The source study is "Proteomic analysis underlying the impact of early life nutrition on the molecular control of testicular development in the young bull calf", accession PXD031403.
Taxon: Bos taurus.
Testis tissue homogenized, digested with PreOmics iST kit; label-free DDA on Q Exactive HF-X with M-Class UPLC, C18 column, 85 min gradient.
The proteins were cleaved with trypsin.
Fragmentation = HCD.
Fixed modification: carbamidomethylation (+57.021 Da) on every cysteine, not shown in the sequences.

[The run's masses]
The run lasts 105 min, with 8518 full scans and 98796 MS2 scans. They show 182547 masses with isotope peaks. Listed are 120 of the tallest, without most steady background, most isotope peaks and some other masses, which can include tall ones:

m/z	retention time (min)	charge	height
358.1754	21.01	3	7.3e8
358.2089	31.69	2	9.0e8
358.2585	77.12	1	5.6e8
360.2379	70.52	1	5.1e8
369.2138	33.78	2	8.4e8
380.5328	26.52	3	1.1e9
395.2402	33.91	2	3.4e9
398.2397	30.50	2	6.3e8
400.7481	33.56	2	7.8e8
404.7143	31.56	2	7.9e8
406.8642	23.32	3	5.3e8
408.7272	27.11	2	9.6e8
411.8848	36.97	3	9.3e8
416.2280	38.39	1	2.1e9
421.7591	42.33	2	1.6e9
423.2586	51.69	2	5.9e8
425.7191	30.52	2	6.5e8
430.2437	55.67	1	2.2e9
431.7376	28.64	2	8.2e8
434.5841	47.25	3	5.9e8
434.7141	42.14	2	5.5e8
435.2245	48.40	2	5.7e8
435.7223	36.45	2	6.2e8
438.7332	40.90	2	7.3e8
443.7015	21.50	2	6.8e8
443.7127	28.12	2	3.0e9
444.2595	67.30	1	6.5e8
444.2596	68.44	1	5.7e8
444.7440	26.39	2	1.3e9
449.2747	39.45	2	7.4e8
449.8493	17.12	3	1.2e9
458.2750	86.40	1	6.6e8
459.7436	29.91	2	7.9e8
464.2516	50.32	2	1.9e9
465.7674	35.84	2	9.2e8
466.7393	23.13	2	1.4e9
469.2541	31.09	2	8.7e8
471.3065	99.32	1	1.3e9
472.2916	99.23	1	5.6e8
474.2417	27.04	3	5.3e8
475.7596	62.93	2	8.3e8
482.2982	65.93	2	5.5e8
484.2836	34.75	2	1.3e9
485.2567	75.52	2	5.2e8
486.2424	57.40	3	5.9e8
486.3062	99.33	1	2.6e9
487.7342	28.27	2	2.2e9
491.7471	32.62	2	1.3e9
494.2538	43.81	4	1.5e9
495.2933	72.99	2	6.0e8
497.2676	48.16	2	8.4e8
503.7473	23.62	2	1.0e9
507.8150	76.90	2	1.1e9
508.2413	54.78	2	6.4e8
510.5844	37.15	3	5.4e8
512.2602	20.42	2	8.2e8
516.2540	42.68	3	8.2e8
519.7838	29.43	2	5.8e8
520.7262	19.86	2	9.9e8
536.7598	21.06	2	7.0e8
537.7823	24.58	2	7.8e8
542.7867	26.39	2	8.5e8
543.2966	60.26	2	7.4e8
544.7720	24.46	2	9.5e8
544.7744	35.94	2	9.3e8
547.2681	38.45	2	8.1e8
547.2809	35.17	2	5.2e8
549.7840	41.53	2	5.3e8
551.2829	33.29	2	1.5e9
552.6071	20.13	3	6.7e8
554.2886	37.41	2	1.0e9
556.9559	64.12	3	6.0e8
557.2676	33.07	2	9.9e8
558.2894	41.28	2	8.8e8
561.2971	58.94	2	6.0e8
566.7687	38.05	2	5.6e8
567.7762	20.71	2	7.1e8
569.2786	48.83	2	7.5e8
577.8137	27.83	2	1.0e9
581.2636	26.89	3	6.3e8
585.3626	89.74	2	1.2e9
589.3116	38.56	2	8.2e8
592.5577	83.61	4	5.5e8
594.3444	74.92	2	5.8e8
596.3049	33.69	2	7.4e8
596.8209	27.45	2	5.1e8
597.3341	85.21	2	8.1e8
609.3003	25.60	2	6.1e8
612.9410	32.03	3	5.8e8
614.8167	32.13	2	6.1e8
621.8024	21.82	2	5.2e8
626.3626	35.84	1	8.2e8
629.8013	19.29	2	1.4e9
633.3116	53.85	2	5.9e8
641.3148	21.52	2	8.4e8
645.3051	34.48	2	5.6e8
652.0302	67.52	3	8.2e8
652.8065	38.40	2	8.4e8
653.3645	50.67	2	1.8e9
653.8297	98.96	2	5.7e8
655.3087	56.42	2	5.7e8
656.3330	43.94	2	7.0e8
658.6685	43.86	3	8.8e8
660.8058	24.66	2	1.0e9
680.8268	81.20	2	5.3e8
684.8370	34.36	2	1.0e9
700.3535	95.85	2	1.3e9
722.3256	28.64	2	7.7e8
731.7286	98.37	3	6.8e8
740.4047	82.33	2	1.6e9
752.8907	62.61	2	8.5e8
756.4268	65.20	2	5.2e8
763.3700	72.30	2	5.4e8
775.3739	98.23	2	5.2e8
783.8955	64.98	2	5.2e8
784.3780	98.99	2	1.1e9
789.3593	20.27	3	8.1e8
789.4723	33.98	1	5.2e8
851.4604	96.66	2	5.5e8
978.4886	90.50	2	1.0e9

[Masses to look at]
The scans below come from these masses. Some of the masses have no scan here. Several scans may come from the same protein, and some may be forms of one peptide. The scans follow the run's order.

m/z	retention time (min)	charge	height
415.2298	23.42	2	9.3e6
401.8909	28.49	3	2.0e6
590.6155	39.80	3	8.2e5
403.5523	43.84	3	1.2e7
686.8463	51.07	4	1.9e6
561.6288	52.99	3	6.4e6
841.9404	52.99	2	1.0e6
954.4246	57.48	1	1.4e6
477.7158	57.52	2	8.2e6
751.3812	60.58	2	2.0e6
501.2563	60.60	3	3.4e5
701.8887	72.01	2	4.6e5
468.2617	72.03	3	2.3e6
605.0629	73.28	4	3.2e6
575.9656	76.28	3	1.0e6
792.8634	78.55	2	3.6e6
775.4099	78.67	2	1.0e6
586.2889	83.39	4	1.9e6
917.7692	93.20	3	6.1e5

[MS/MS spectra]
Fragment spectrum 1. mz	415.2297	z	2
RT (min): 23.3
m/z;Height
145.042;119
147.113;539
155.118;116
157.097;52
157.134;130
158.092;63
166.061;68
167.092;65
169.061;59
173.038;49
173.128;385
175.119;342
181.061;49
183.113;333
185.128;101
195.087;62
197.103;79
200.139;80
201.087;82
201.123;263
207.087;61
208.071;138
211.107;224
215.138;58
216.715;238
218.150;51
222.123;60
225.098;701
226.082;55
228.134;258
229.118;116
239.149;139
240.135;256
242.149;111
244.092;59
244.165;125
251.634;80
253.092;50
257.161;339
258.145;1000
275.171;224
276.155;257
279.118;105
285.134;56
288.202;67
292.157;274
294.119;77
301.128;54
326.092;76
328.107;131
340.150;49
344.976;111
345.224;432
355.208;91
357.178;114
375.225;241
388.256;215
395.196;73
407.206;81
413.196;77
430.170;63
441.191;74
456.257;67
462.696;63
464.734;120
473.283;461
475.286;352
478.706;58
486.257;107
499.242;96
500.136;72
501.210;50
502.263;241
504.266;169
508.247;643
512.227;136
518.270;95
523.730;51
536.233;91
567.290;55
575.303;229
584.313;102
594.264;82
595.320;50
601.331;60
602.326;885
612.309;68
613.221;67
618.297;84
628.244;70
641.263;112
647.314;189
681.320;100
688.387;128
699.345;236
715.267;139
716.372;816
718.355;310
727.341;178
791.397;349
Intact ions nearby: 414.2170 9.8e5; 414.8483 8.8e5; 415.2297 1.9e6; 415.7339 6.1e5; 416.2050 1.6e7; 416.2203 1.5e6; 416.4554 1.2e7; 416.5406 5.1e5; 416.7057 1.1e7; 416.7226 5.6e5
Suggested sequence: LNEQGLR
Reliability: 99%
Source protein: Collagen alpha-2(VI) chain (COL6A2, A0AAA9TXG2)
Assigned peaks: 158.092 y1-NH3; 175.119 y1; 200.139 a2; 211.107 b2-NH3; 228.134 b2; 288.202 y2; 340.150 b3-NH3; 345.224 y3; 357.178 b3; 456.257 y4-NH3; 473.283 y4; 584.313 y5-H2O; 602.326 y5; 699.345 y6-NH3; 716.372 y6

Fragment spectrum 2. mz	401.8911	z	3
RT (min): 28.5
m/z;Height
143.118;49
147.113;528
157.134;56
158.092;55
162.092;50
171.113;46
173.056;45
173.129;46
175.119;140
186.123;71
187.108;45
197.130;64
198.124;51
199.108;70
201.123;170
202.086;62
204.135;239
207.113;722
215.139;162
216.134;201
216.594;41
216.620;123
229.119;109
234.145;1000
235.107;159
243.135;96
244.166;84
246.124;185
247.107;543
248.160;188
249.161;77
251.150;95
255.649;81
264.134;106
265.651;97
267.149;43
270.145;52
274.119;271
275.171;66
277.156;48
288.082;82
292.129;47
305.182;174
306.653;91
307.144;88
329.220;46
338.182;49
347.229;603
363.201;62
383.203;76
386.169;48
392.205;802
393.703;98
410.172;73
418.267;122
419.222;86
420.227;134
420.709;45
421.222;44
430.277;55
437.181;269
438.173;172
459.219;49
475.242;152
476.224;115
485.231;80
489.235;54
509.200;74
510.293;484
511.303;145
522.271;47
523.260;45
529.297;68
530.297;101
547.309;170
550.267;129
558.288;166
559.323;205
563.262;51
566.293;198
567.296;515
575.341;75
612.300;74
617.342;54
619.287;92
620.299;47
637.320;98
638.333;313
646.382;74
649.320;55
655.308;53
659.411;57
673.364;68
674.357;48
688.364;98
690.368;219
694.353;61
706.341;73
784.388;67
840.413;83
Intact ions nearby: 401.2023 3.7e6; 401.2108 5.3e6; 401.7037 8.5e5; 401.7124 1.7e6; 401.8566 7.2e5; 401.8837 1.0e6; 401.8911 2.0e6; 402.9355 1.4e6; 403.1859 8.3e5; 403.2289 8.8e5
Suggested sequence: GKLSGDEVLGTK
Reliability: 80%
Other contenders: GKLSGDVELGTK 10%
Source protein: Myelin transcription factor 1 (MYT1, E1BN10), if the peptide is right
Assigned peaks for the first candidate: 147.113 y1; 186.123 b2; 201.123 y4-NH3²⁺; 248.160 y2; 305.182 y3; 393.703 b8²⁺; 418.267 y4; 530.297 a6; 558.288 b6; 646.382 y6

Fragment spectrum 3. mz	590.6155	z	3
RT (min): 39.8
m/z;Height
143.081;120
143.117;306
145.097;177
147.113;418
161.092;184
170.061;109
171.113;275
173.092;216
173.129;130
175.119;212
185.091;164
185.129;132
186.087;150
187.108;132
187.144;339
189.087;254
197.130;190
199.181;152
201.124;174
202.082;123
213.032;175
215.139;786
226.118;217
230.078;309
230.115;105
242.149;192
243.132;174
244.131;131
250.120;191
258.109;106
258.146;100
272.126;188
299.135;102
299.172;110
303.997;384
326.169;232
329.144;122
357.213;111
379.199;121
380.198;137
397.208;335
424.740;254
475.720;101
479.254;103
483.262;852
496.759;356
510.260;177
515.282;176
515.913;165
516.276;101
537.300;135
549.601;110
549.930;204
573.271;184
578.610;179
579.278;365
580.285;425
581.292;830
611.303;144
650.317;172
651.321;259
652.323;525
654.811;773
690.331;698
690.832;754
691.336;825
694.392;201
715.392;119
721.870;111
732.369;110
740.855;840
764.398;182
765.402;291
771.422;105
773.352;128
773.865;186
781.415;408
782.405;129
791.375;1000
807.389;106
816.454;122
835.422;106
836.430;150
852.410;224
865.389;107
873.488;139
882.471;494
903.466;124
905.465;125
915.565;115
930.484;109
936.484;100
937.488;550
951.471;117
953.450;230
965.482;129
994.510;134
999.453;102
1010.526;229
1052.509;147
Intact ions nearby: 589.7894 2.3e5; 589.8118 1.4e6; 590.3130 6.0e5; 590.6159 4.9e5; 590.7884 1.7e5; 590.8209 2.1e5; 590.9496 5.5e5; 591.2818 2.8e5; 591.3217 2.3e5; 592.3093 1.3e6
Suggested sequence: STTTASEEDVSSRFPR
Reliability: 90%
Source protein: Pro-apoptotic WT1 regulator (PAWR, A0AAA9SBK0)
Assigned peaks: 161.092 a2; 175.119 y1; 189.087 b2; 272.126 b3-H2O; 424.740 y7²⁺; 611.303 y10²⁺; 654.811 y11²⁺; 690.331 y12²⁺; 690.832 y12²⁺ iso1; 691.336 y12²⁺ iso2; 740.855 y13²⁺; 791.375 y14²⁺

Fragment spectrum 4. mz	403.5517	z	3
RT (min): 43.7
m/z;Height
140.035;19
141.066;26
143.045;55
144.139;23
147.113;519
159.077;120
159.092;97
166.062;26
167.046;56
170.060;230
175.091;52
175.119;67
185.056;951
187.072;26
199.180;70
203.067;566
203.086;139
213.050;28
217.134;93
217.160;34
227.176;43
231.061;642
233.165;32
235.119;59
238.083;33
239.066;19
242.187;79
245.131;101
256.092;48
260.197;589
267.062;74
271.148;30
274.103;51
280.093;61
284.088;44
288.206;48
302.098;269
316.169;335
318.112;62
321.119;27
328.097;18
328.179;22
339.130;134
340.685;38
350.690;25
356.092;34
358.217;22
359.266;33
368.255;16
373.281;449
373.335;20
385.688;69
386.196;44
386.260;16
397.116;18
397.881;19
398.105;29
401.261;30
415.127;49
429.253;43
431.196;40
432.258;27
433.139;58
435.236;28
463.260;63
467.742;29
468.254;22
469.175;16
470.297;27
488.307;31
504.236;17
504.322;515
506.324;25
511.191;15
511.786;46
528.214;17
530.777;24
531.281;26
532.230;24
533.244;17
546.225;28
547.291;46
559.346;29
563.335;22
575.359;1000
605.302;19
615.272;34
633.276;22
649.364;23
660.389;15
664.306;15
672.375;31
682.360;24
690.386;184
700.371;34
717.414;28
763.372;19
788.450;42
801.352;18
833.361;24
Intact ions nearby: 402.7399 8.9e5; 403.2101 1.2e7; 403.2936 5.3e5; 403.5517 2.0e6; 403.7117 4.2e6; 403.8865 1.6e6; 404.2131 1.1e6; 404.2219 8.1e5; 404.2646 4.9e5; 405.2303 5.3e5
Suggested sequence: WPHAGTAEVIK
Reliability: 99%
Source protein: Glutamine amidotransferase class 1 domain containing 3 (GATD3, F6Q0E0)
Assigned peaks: 147.113 y1; 159.092 W immonium; 242.187 y2-H2O; 260.197 y2; 359.266 y3; 397.881 prec-NH3³⁺; 463.260 y9²⁺; 470.297 y4-H2O; 488.307 y4; 511.786 y10²⁺; 559.346 y5; 660.389 y6; 717.414 y7; 788.450 y8
Probable co-eluting peptide: DDAMLLK, 2+, precursor 403.21. Ions: 231.061 b2; 302.098 b3; 373.281 y3; 433.139 b4; 504.322 y4; 546.225 b5; 575.359 y5; 690.386 y6

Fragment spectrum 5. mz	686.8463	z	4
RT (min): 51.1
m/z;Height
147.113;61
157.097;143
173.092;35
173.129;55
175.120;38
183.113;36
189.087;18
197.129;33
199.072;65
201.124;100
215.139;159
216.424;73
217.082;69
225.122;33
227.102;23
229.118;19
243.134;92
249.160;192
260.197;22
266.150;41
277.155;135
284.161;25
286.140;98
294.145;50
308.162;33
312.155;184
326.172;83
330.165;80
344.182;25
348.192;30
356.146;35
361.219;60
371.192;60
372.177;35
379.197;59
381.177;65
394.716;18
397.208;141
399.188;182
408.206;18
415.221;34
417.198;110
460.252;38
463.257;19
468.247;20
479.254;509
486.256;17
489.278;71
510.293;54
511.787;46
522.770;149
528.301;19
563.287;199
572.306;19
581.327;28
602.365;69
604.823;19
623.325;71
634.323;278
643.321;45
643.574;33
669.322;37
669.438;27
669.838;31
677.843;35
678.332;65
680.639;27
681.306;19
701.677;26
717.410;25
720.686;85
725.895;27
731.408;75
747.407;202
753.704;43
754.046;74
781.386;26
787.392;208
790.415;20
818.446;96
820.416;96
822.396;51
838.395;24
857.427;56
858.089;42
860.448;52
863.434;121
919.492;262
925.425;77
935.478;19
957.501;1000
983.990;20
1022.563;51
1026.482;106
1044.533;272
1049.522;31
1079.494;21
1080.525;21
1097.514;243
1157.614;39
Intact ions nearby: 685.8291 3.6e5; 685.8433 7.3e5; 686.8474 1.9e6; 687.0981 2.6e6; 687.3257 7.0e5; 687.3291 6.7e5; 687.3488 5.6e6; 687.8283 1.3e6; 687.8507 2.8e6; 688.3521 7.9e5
Compared with scan 4, this peptide measures about 1535.72 Da heavier. Shared peaks include that scan's y1, y2, y7, y9²⁺ and y10²⁺.
Suggested sequence: GVEVTVGHEQEEGGKWPHAGTAEVIK
Reliability: 90%
Source protein: Glutamine amidotransferase class 1 domain containing 3 (GATD3, F6Q0E0)
Assigned peaks: 147.113 y1; 157.097 b2; 260.197 y2; 286.140 b3; 463.257 y9²⁺; 468.247 b5-H2O; 486.256 b5; 511.787 y10²⁺; 604.823 y11²⁺; 701.677 y19³⁺; 717.410 y7; 720.686 y20³⁺; 725.895 y14²⁺; 753.704 y21³⁺; 787.392 y22³⁺; 790.415 y15²⁺; 820.416 y23³⁺; 863.434 y24³⁺; 1022.563 y10; 1080.525 y20²⁺
Probable co-eluting peptide: ESLSPEEIQSVR, 2+, precursor 687.35. Ions: 175.120 y1; 217.082 b2; 330.165 b3; 361.219 y3; 417.198 b4; 489.278 y4; 602.365 y5; 731.408 y6; 860.448 y7; 957.501 y8; 1044.533 y9; 1157.614 y10

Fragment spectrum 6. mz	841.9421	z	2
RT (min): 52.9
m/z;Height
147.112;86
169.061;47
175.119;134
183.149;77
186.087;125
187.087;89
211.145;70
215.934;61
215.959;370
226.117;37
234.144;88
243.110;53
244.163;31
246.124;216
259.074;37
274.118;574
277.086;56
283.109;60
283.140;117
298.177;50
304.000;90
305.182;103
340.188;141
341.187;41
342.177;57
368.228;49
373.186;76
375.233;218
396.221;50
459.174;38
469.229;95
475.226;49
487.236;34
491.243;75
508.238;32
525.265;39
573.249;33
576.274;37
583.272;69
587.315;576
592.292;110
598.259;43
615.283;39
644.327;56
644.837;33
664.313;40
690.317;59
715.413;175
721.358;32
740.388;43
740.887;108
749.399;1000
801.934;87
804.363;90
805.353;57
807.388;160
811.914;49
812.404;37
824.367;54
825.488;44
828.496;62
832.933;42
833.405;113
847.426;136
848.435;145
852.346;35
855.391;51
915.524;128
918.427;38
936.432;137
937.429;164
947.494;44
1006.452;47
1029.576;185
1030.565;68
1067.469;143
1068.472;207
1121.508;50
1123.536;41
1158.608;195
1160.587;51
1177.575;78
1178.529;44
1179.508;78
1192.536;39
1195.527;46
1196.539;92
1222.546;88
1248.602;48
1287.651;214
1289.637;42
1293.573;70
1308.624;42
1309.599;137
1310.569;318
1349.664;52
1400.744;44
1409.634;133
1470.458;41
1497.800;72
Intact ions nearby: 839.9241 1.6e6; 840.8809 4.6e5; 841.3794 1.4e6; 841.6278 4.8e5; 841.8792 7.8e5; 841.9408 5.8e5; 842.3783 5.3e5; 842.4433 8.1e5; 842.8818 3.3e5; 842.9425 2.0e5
Suggested sequence: ANPLEENSLKPDSLR
Reliability: 99%
Source protein: a variant or close relative of Aldo-keto reductase family 7 member A2 (AKR7A2, A0AAA9S338)
Assigned peaks: 169.061 b2-NH3; 175.119 y1; 186.087 b2; 283.140 b3; 340.188 internal PLE; 368.228 a4; 375.233 y3; 396.221 b4; 469.229 internal PLEE; 508.238 b5-NH3; 525.265 b5; 583.272 internal PLEEN; 587.315 y5; 644.327 y11²⁺; 715.413 y6; 740.388 y13-H2O²⁺; 740.887 y13-NH3²⁺; 749.399 y13²⁺; 828.496 y7; 832.933 prec-H2O²⁺; 855.391 b8; 915.524 y8; 1029.576 y9; 1158.608 y10; 1287.651 y11; 1308.624 b12; 1400.744 y12; 1497.800 y13

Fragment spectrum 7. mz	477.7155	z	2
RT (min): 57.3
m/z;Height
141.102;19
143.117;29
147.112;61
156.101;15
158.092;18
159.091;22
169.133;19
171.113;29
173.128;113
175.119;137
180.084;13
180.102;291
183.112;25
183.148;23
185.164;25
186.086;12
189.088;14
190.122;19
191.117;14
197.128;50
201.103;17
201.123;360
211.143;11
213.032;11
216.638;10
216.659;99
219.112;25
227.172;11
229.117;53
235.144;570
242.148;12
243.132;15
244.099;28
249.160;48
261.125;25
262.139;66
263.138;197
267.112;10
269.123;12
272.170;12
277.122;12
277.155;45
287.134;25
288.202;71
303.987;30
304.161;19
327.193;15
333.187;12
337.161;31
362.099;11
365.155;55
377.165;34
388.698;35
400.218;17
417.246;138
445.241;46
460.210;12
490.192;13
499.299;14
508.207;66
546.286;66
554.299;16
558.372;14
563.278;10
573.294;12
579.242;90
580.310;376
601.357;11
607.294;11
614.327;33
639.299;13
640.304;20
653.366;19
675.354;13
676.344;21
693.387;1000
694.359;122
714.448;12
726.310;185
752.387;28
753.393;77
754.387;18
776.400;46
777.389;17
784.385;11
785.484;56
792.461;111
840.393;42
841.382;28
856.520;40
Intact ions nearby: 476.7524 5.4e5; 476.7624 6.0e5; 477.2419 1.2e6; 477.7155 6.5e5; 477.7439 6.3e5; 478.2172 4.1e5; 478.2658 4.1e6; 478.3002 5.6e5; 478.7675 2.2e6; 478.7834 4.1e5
Suggested sequence: DIFAMDDK
Reliability: 99%
Source protein: Succinate--CoA ligase [GDP-forming] subunit beta, mitochondrial (SUCLG2, Q3MHX5)
Assigned peaks: 147.112 y1; 201.123 a2; 229.117 b2; 262.139 y2; 377.165 y3; 490.192 y4-H2O; 508.207 y4; 579.242 y5; 726.310 y6
Probable co-eluting peptide: VAALQNLVK, 2+, precursor 478.30. Ions: 171.113 b2; 242.148 b3; 714.448 y6; 785.484 y7; 856.520 y8

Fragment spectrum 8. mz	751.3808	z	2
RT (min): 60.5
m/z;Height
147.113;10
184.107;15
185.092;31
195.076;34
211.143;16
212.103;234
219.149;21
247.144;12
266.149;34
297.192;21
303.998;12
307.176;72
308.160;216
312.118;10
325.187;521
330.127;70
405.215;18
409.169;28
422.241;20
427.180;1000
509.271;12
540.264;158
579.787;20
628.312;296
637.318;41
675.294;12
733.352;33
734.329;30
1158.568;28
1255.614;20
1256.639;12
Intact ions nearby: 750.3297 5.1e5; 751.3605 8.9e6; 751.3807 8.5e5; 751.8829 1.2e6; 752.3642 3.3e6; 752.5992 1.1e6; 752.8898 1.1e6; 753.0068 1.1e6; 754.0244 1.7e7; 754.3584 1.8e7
Suggested sequence: VFPPDEIEQVSNK
Reliability: 90%
Source protein: Mitochondrial carrier homolog 1 (MTCH1, A7YY65)
Assigned peaks: 147.113 y1; 219.149 a2; 247.144 b2; 579.787 y10²⁺; 628.312 y11²⁺; 1158.568 y10; 1255.614 y11

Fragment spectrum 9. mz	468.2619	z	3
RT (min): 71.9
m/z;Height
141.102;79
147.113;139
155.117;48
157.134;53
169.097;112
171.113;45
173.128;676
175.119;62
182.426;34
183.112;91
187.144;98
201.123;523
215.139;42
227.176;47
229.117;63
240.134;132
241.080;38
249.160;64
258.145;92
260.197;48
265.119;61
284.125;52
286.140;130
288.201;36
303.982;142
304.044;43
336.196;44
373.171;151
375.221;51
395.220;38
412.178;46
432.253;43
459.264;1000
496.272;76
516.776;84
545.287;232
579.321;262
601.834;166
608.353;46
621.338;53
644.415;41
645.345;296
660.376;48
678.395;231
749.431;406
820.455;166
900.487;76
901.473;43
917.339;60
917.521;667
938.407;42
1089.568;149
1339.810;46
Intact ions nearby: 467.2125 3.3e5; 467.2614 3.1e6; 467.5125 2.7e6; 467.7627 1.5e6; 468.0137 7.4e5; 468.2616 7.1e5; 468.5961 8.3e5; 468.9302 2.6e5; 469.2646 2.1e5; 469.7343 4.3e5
Suggested sequence: ISLGDPAAVFREK
Reliability: 99%
Source protein: Collagen alpha-2(VI) chain (COL6A2, A0AAA9TXG2)
Assigned peaks: 141.102 internal PA-CO; 147.113 y1; 169.097 internal PA; 171.113 internal LG; 173.128 a2; 183.112 b2-H2O; 201.123 b2; 240.134 internal PAA; 258.145 y2-H2O; 284.125 internal DPA; 286.140 internal LGD; 373.171 internal SLGD; 375.221 y6²⁺; 432.253 y3; 459.264 y8²⁺; 516.776 y9²⁺; 545.287 y10²⁺; 579.321 y4; 601.834 y11²⁺; 645.345 y12²⁺; 660.376 y5-H2O; 678.395 y5; 749.431 y6; 900.487 y8-NH3; 917.521 y8; 1089.568 y10

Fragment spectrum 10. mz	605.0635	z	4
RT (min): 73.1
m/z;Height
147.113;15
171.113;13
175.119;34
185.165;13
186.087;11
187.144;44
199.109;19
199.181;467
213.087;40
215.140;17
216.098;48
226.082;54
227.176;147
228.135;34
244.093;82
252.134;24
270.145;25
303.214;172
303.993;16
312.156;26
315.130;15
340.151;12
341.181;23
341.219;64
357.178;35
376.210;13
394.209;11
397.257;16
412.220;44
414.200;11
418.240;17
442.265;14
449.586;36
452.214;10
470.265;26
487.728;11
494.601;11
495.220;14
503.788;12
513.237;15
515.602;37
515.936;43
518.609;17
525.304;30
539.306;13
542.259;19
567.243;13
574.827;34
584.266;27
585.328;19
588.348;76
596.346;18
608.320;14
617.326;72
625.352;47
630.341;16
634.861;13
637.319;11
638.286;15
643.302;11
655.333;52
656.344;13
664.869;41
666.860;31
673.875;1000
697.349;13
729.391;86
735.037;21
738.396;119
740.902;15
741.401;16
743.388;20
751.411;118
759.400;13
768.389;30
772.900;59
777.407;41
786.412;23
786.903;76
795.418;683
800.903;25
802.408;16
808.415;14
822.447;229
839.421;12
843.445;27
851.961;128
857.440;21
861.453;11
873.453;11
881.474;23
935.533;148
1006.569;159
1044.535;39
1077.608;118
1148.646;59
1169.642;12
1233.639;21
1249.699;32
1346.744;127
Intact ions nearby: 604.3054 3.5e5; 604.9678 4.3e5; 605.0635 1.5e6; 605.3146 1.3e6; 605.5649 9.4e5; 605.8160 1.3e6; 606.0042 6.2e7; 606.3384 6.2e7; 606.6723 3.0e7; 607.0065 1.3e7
Suggested sequence: GGAEVQIFAPDVPQM[+15.9949]HVIDHIK
Reliability: 90%
Source protein: Glutamine amidotransferase class 1 domain containing 3 (GATD3, F6Q0E0)
Assigned peaks: 147.113 y1; 186.087 b3; 315.130 b4; 397.257 y3; 414.200 b5; 515.602 y13³⁺; 515.936 y13³⁺ iso1; 542.259 b6; 585.328 y10-CH4SO²⁺; 608.320 y10-H2O²⁺; 617.326 y10²⁺; 634.861 y11-CH4SO²⁺; 655.333 b7; 666.860 y11²⁺; 740.902 y13-CH4SO²⁺; 741.401 y13-CH4SO²⁺ iso1; 768.389 y20³⁺; 772.900 y13²⁺; 802.408 b8; 808.415 y14²⁺; 873.453 b9; 1169.642 y10-CH4SO; 1233.639 y10

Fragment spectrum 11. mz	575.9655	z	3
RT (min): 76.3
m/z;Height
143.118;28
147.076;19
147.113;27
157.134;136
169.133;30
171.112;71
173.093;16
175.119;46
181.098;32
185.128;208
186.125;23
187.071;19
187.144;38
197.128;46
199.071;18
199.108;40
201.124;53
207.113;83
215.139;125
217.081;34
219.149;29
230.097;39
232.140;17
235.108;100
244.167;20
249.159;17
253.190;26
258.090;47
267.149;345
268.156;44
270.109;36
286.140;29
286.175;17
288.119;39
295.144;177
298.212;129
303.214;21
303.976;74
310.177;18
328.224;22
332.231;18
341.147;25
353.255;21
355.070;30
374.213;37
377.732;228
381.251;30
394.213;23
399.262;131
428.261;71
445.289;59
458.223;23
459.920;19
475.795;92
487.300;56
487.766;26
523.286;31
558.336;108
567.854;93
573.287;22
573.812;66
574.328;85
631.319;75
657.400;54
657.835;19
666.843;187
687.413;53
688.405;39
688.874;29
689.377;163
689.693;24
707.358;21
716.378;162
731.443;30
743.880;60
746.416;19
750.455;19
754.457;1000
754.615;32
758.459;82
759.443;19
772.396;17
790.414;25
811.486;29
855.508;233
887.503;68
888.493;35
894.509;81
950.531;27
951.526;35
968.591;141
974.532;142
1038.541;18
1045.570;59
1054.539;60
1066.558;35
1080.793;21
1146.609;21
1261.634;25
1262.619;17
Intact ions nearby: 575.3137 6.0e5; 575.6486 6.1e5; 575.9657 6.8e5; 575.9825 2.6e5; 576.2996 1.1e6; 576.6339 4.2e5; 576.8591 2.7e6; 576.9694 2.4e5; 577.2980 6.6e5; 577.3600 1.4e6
Suggested sequence: FFVADTASEALEAAKR
Reliability: 99%
Source protein: a variant or close relative of Succinate--CoA ligase [GDP-forming] subunit beta, mitochondrial (SUCLG2, Q3MHX5)
Assigned peaks: 175.119 y1; 267.149 a2; 270.109 internal ADT-H2O; 286.140 internal VAD; 288.119 internal ADT; 295.144 b2; 303.214 y2; 394.213 b3; 428.261 y4-NH3; 445.289 y4; 487.766 y9²⁺; 523.286 y10²⁺; 573.812 y11²⁺; 574.328 y5; 631.319 y12²⁺; 657.835 y13-H2O²⁺; 666.843 y13²⁺; 687.413 y6; 707.358 y14-H2O²⁺; 716.378 y14²⁺; 758.459 y7; 887.503 y8; 974.532 y9; 1045.570 y10; 1146.609 y11; 1261.634 y12

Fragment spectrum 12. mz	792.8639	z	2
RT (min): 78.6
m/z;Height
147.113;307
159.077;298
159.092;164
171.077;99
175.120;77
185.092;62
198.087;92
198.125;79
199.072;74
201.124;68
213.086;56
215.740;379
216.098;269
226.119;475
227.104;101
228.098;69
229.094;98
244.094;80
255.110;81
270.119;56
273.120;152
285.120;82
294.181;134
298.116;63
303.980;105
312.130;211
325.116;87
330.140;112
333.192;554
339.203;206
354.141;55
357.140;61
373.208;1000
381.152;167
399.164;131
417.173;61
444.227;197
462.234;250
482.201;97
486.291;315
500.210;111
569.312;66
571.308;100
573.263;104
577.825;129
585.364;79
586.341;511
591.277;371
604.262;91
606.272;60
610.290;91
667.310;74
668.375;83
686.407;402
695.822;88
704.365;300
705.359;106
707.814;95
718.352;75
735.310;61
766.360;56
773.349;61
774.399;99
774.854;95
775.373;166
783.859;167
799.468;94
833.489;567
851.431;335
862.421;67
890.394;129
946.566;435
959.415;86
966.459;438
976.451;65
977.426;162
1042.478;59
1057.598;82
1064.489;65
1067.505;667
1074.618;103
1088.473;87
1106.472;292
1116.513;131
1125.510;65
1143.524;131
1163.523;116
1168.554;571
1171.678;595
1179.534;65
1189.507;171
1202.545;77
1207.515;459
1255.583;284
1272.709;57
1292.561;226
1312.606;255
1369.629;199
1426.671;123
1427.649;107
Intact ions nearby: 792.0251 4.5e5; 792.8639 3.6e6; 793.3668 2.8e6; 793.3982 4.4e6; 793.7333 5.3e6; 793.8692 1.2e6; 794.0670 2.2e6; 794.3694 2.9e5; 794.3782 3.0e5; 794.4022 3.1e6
Suggested sequence: TGGGGSTTDFLEEWK
Reliability: 99%
Source protein: Pro-apoptotic WT1 regulator (PAWR, A0AAA9SBK0)
Assigned peaks: 147.113 y1; 159.077 b2; 159.092 W immonium; 198.087 b3-H2O; 216.098 b3; 229.094 internal GGGG; 255.110 b4-H2O; 273.120 b4; 312.130 b5-H2O; 330.140 b5; 333.192 y2; 399.164 b6-H2O; 417.173 b6; 444.227 y3-H2O; 462.234 y3; 500.210 b7-H2O; 573.263 y4-H2O; 591.277 y4; 704.365 y5; 783.859 prec-H2O²⁺; 851.431 y6; 966.459 y7; 1067.505 y8; 1168.554 y9; 1255.583 y10; 1312.606 y11; 1369.629 y12
Probable co-eluting peptide: KIEEAM[+15.9949]DGSETPQLFTVLPEK, 3+, precursor 793.40. Ions: 373.208 y3; 486.291 y4; 571.308 b5; 585.364 y5; 686.407 y6; 890.394 b8; 946.566 y8; 977.426 b9; 1074.618 y9; 1106.472 b10; 1171.678 y10; 1207.515 b11

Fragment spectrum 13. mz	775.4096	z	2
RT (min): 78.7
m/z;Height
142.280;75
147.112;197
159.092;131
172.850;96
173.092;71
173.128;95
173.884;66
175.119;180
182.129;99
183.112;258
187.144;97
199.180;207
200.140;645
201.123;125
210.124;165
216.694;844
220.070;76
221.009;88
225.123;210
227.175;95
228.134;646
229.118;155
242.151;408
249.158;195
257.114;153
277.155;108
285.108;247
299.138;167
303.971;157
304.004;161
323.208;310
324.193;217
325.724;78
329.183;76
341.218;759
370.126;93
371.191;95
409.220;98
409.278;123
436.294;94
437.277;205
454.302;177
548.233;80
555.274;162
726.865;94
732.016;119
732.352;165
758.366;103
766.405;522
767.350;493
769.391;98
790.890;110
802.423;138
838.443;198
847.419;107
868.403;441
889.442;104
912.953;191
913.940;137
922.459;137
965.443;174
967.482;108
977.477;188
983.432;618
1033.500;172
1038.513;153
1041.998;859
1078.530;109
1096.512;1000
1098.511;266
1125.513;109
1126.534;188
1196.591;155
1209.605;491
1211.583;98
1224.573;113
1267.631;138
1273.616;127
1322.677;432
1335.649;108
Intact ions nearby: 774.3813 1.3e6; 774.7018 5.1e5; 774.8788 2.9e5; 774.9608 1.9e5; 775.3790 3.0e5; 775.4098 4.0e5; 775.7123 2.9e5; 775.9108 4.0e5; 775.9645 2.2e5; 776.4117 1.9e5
Suggested sequence: QVLIIDTPDFSSSK
Reliability: 99%
Source protein: GTPase IMAP family member 8 (GIMAP8, F1N555)
Assigned peaks: 147.112 y1; 199.180 internal LI-CO; 200.140 a2; 201.123 internal ID-CO; 210.124 b2-H2O; 227.175 internal LI; 228.134 b2; 229.118 internal ID; 323.208 b3-H2O; 324.193 b3-NH3; 341.218 b3; 436.294 b4-H2O; 437.277 b4-NH3; 454.302 b4; 555.274 y5; 766.405 prec-H2O²⁺; 767.350 y7; 868.403 y8; 983.432 y9; 1096.512 y10; 1209.605 y11; 1322.677 y12

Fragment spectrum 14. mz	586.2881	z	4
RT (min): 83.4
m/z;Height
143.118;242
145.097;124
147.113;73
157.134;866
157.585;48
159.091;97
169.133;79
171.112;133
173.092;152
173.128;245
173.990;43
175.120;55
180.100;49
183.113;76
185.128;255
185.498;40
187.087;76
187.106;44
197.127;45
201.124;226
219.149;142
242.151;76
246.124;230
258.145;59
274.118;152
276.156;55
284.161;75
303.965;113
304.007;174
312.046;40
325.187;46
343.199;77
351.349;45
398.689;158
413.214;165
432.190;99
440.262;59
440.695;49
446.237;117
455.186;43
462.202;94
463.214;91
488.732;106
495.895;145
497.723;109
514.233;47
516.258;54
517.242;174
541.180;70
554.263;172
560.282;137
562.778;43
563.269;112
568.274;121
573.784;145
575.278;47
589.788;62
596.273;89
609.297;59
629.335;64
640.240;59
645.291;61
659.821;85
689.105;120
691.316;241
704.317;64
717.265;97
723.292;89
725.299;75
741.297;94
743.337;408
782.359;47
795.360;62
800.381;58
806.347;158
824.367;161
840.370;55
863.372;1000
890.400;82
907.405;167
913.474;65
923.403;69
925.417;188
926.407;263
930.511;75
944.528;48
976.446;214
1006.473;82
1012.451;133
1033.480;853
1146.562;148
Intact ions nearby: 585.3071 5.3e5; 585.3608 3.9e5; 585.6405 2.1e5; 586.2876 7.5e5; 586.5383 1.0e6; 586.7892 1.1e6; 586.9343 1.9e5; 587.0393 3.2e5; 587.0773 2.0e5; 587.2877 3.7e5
Suggested sequence: ALCNHEVTVTAIGIGDMFHEK
Reliability: 99%
Source protein: Collagen alpha-2(VI) chain (COL6A2, A0AAA9TXG2)
Assigned peaks: 143.118 internal IG-CO; 145.097 internal TA-CO; 147.113 y1; 157.134 a2; 171.112 internal IG; 173.092 internal TA; 173.128 internal VT-CO; 183.113 internal VT-H2O; 185.128 b2; 201.124 internal VT; 242.151 internal AIG; 258.145 y2-H2O; 276.156 y2; 343.199 internal TAIG; 413.214 y3; 432.190 y7²⁺; 463.214 b8²⁺; 488.732 y8²⁺; 517.242 y9²⁺; 541.180 internal CNHE; 554.263 b10-H2O²⁺; 560.282 y4; 563.269 b10²⁺; 573.784 y10²⁺; 589.788 b11-H2O²⁺; 609.297 y11²⁺; 659.821 y12²⁺; 691.316 y5; 725.299 b6; 806.347 y6; 824.367 b7; 863.372 y7; 907.405 b8-H2O; 925.417 b8; 976.446 y8; 1006.473 b9-H2O; 1033.480 y9; 1146.562 y10

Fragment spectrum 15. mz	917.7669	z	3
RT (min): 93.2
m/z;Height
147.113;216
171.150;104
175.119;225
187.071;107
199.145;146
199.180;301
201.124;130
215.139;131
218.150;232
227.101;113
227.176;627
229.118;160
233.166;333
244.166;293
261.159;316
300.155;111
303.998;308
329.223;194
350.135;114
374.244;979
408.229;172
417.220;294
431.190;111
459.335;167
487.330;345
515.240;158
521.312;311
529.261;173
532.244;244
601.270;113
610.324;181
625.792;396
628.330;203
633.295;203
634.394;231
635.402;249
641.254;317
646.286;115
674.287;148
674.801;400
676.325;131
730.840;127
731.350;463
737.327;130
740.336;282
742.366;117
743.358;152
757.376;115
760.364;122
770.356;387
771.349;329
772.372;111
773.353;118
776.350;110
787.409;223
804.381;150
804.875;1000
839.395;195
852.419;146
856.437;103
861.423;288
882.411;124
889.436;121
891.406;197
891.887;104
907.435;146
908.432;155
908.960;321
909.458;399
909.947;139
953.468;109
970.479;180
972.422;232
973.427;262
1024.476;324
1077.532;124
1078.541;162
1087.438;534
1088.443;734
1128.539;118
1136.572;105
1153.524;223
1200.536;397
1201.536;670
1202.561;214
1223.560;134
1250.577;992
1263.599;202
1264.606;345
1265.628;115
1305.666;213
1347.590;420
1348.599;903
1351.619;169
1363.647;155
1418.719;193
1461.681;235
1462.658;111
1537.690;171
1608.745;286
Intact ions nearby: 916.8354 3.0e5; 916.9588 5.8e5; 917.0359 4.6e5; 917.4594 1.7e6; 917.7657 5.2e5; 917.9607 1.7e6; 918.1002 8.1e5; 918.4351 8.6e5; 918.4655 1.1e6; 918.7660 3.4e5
Suggested sequence: no reliable match

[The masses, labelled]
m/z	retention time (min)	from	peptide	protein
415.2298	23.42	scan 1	LNEQGLR	COL6A2
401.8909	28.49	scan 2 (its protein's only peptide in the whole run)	GKLSGDEVLGTK (uncertain)	MYT1, if the peptide is right (rests on one peptide)
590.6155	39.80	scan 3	STTTASEEDVSSRFPR	PAWR
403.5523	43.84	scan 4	WPHAGTAEVIK	GATD3
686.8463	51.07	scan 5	GVEVTVGHEQEEGGKWPHAGTAEVIK	GATD3
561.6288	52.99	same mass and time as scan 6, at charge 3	ANPLEENSLKPDSLR	a variant or close relative of AKR7A2
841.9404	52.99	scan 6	ANPLEENSLKPDSLR	a variant or close relative of AKR7A2
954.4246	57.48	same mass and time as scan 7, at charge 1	DIFAMDDK	SUCLG2
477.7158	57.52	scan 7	DIFAMDDK	SUCLG2
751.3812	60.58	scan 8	VFPPDEIEQVSNK	MTCH1
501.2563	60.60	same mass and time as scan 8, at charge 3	VFPPDEIEQVSNK	MTCH1
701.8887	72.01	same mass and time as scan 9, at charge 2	ISLGDPAAVFREK	COL6A2
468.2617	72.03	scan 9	ISLGDPAAVFREK	COL6A2
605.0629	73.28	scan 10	GGAEVQIFAPDVPQM[+15.9949]HVIDHIK	GATD3
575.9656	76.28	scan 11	FFVADTASEALEAAKR	a variant or close relative of SUCLG2
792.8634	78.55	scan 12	TGGGGSTTDFLEEWK	PAWR
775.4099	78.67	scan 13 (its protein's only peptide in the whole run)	QVLIIDTPDFSSSK	GIMAP8 (rests on one peptide)
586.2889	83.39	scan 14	ALCNHEVTVTAIGIGDMFHEK	COL6A2
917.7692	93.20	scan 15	no label	-

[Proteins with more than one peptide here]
- Scans 1, 9 and 14: 3 peptides of Collagen alpha-2(VI) chain (COL6A2, A0AAA9TXG2). These scans cover residues 204-210, 754-774 and 996-1008 of its 1027 residues.
- Scans 3 and 12: 2 peptides of Pro-apoptotic WT1 regulator (PAWR, A0AAA9SBK0). These scans cover residues 8-22 and 231-246 of its 367 residues.
- Scans 4, 5 and 10: 3 peptides of Glutamine amidotransferase class 1 domain containing 3 (GATD3, F6Q0E0). These scans cover residues 251-272 and 367-392 of its 446 residues.
- Scans 7 and 11: 2 peptides of Succinate--CoA ligase [GDP-forming] subunit beta, mitochondrial (SUCLG2, Q3MHX5) or of its close relatives.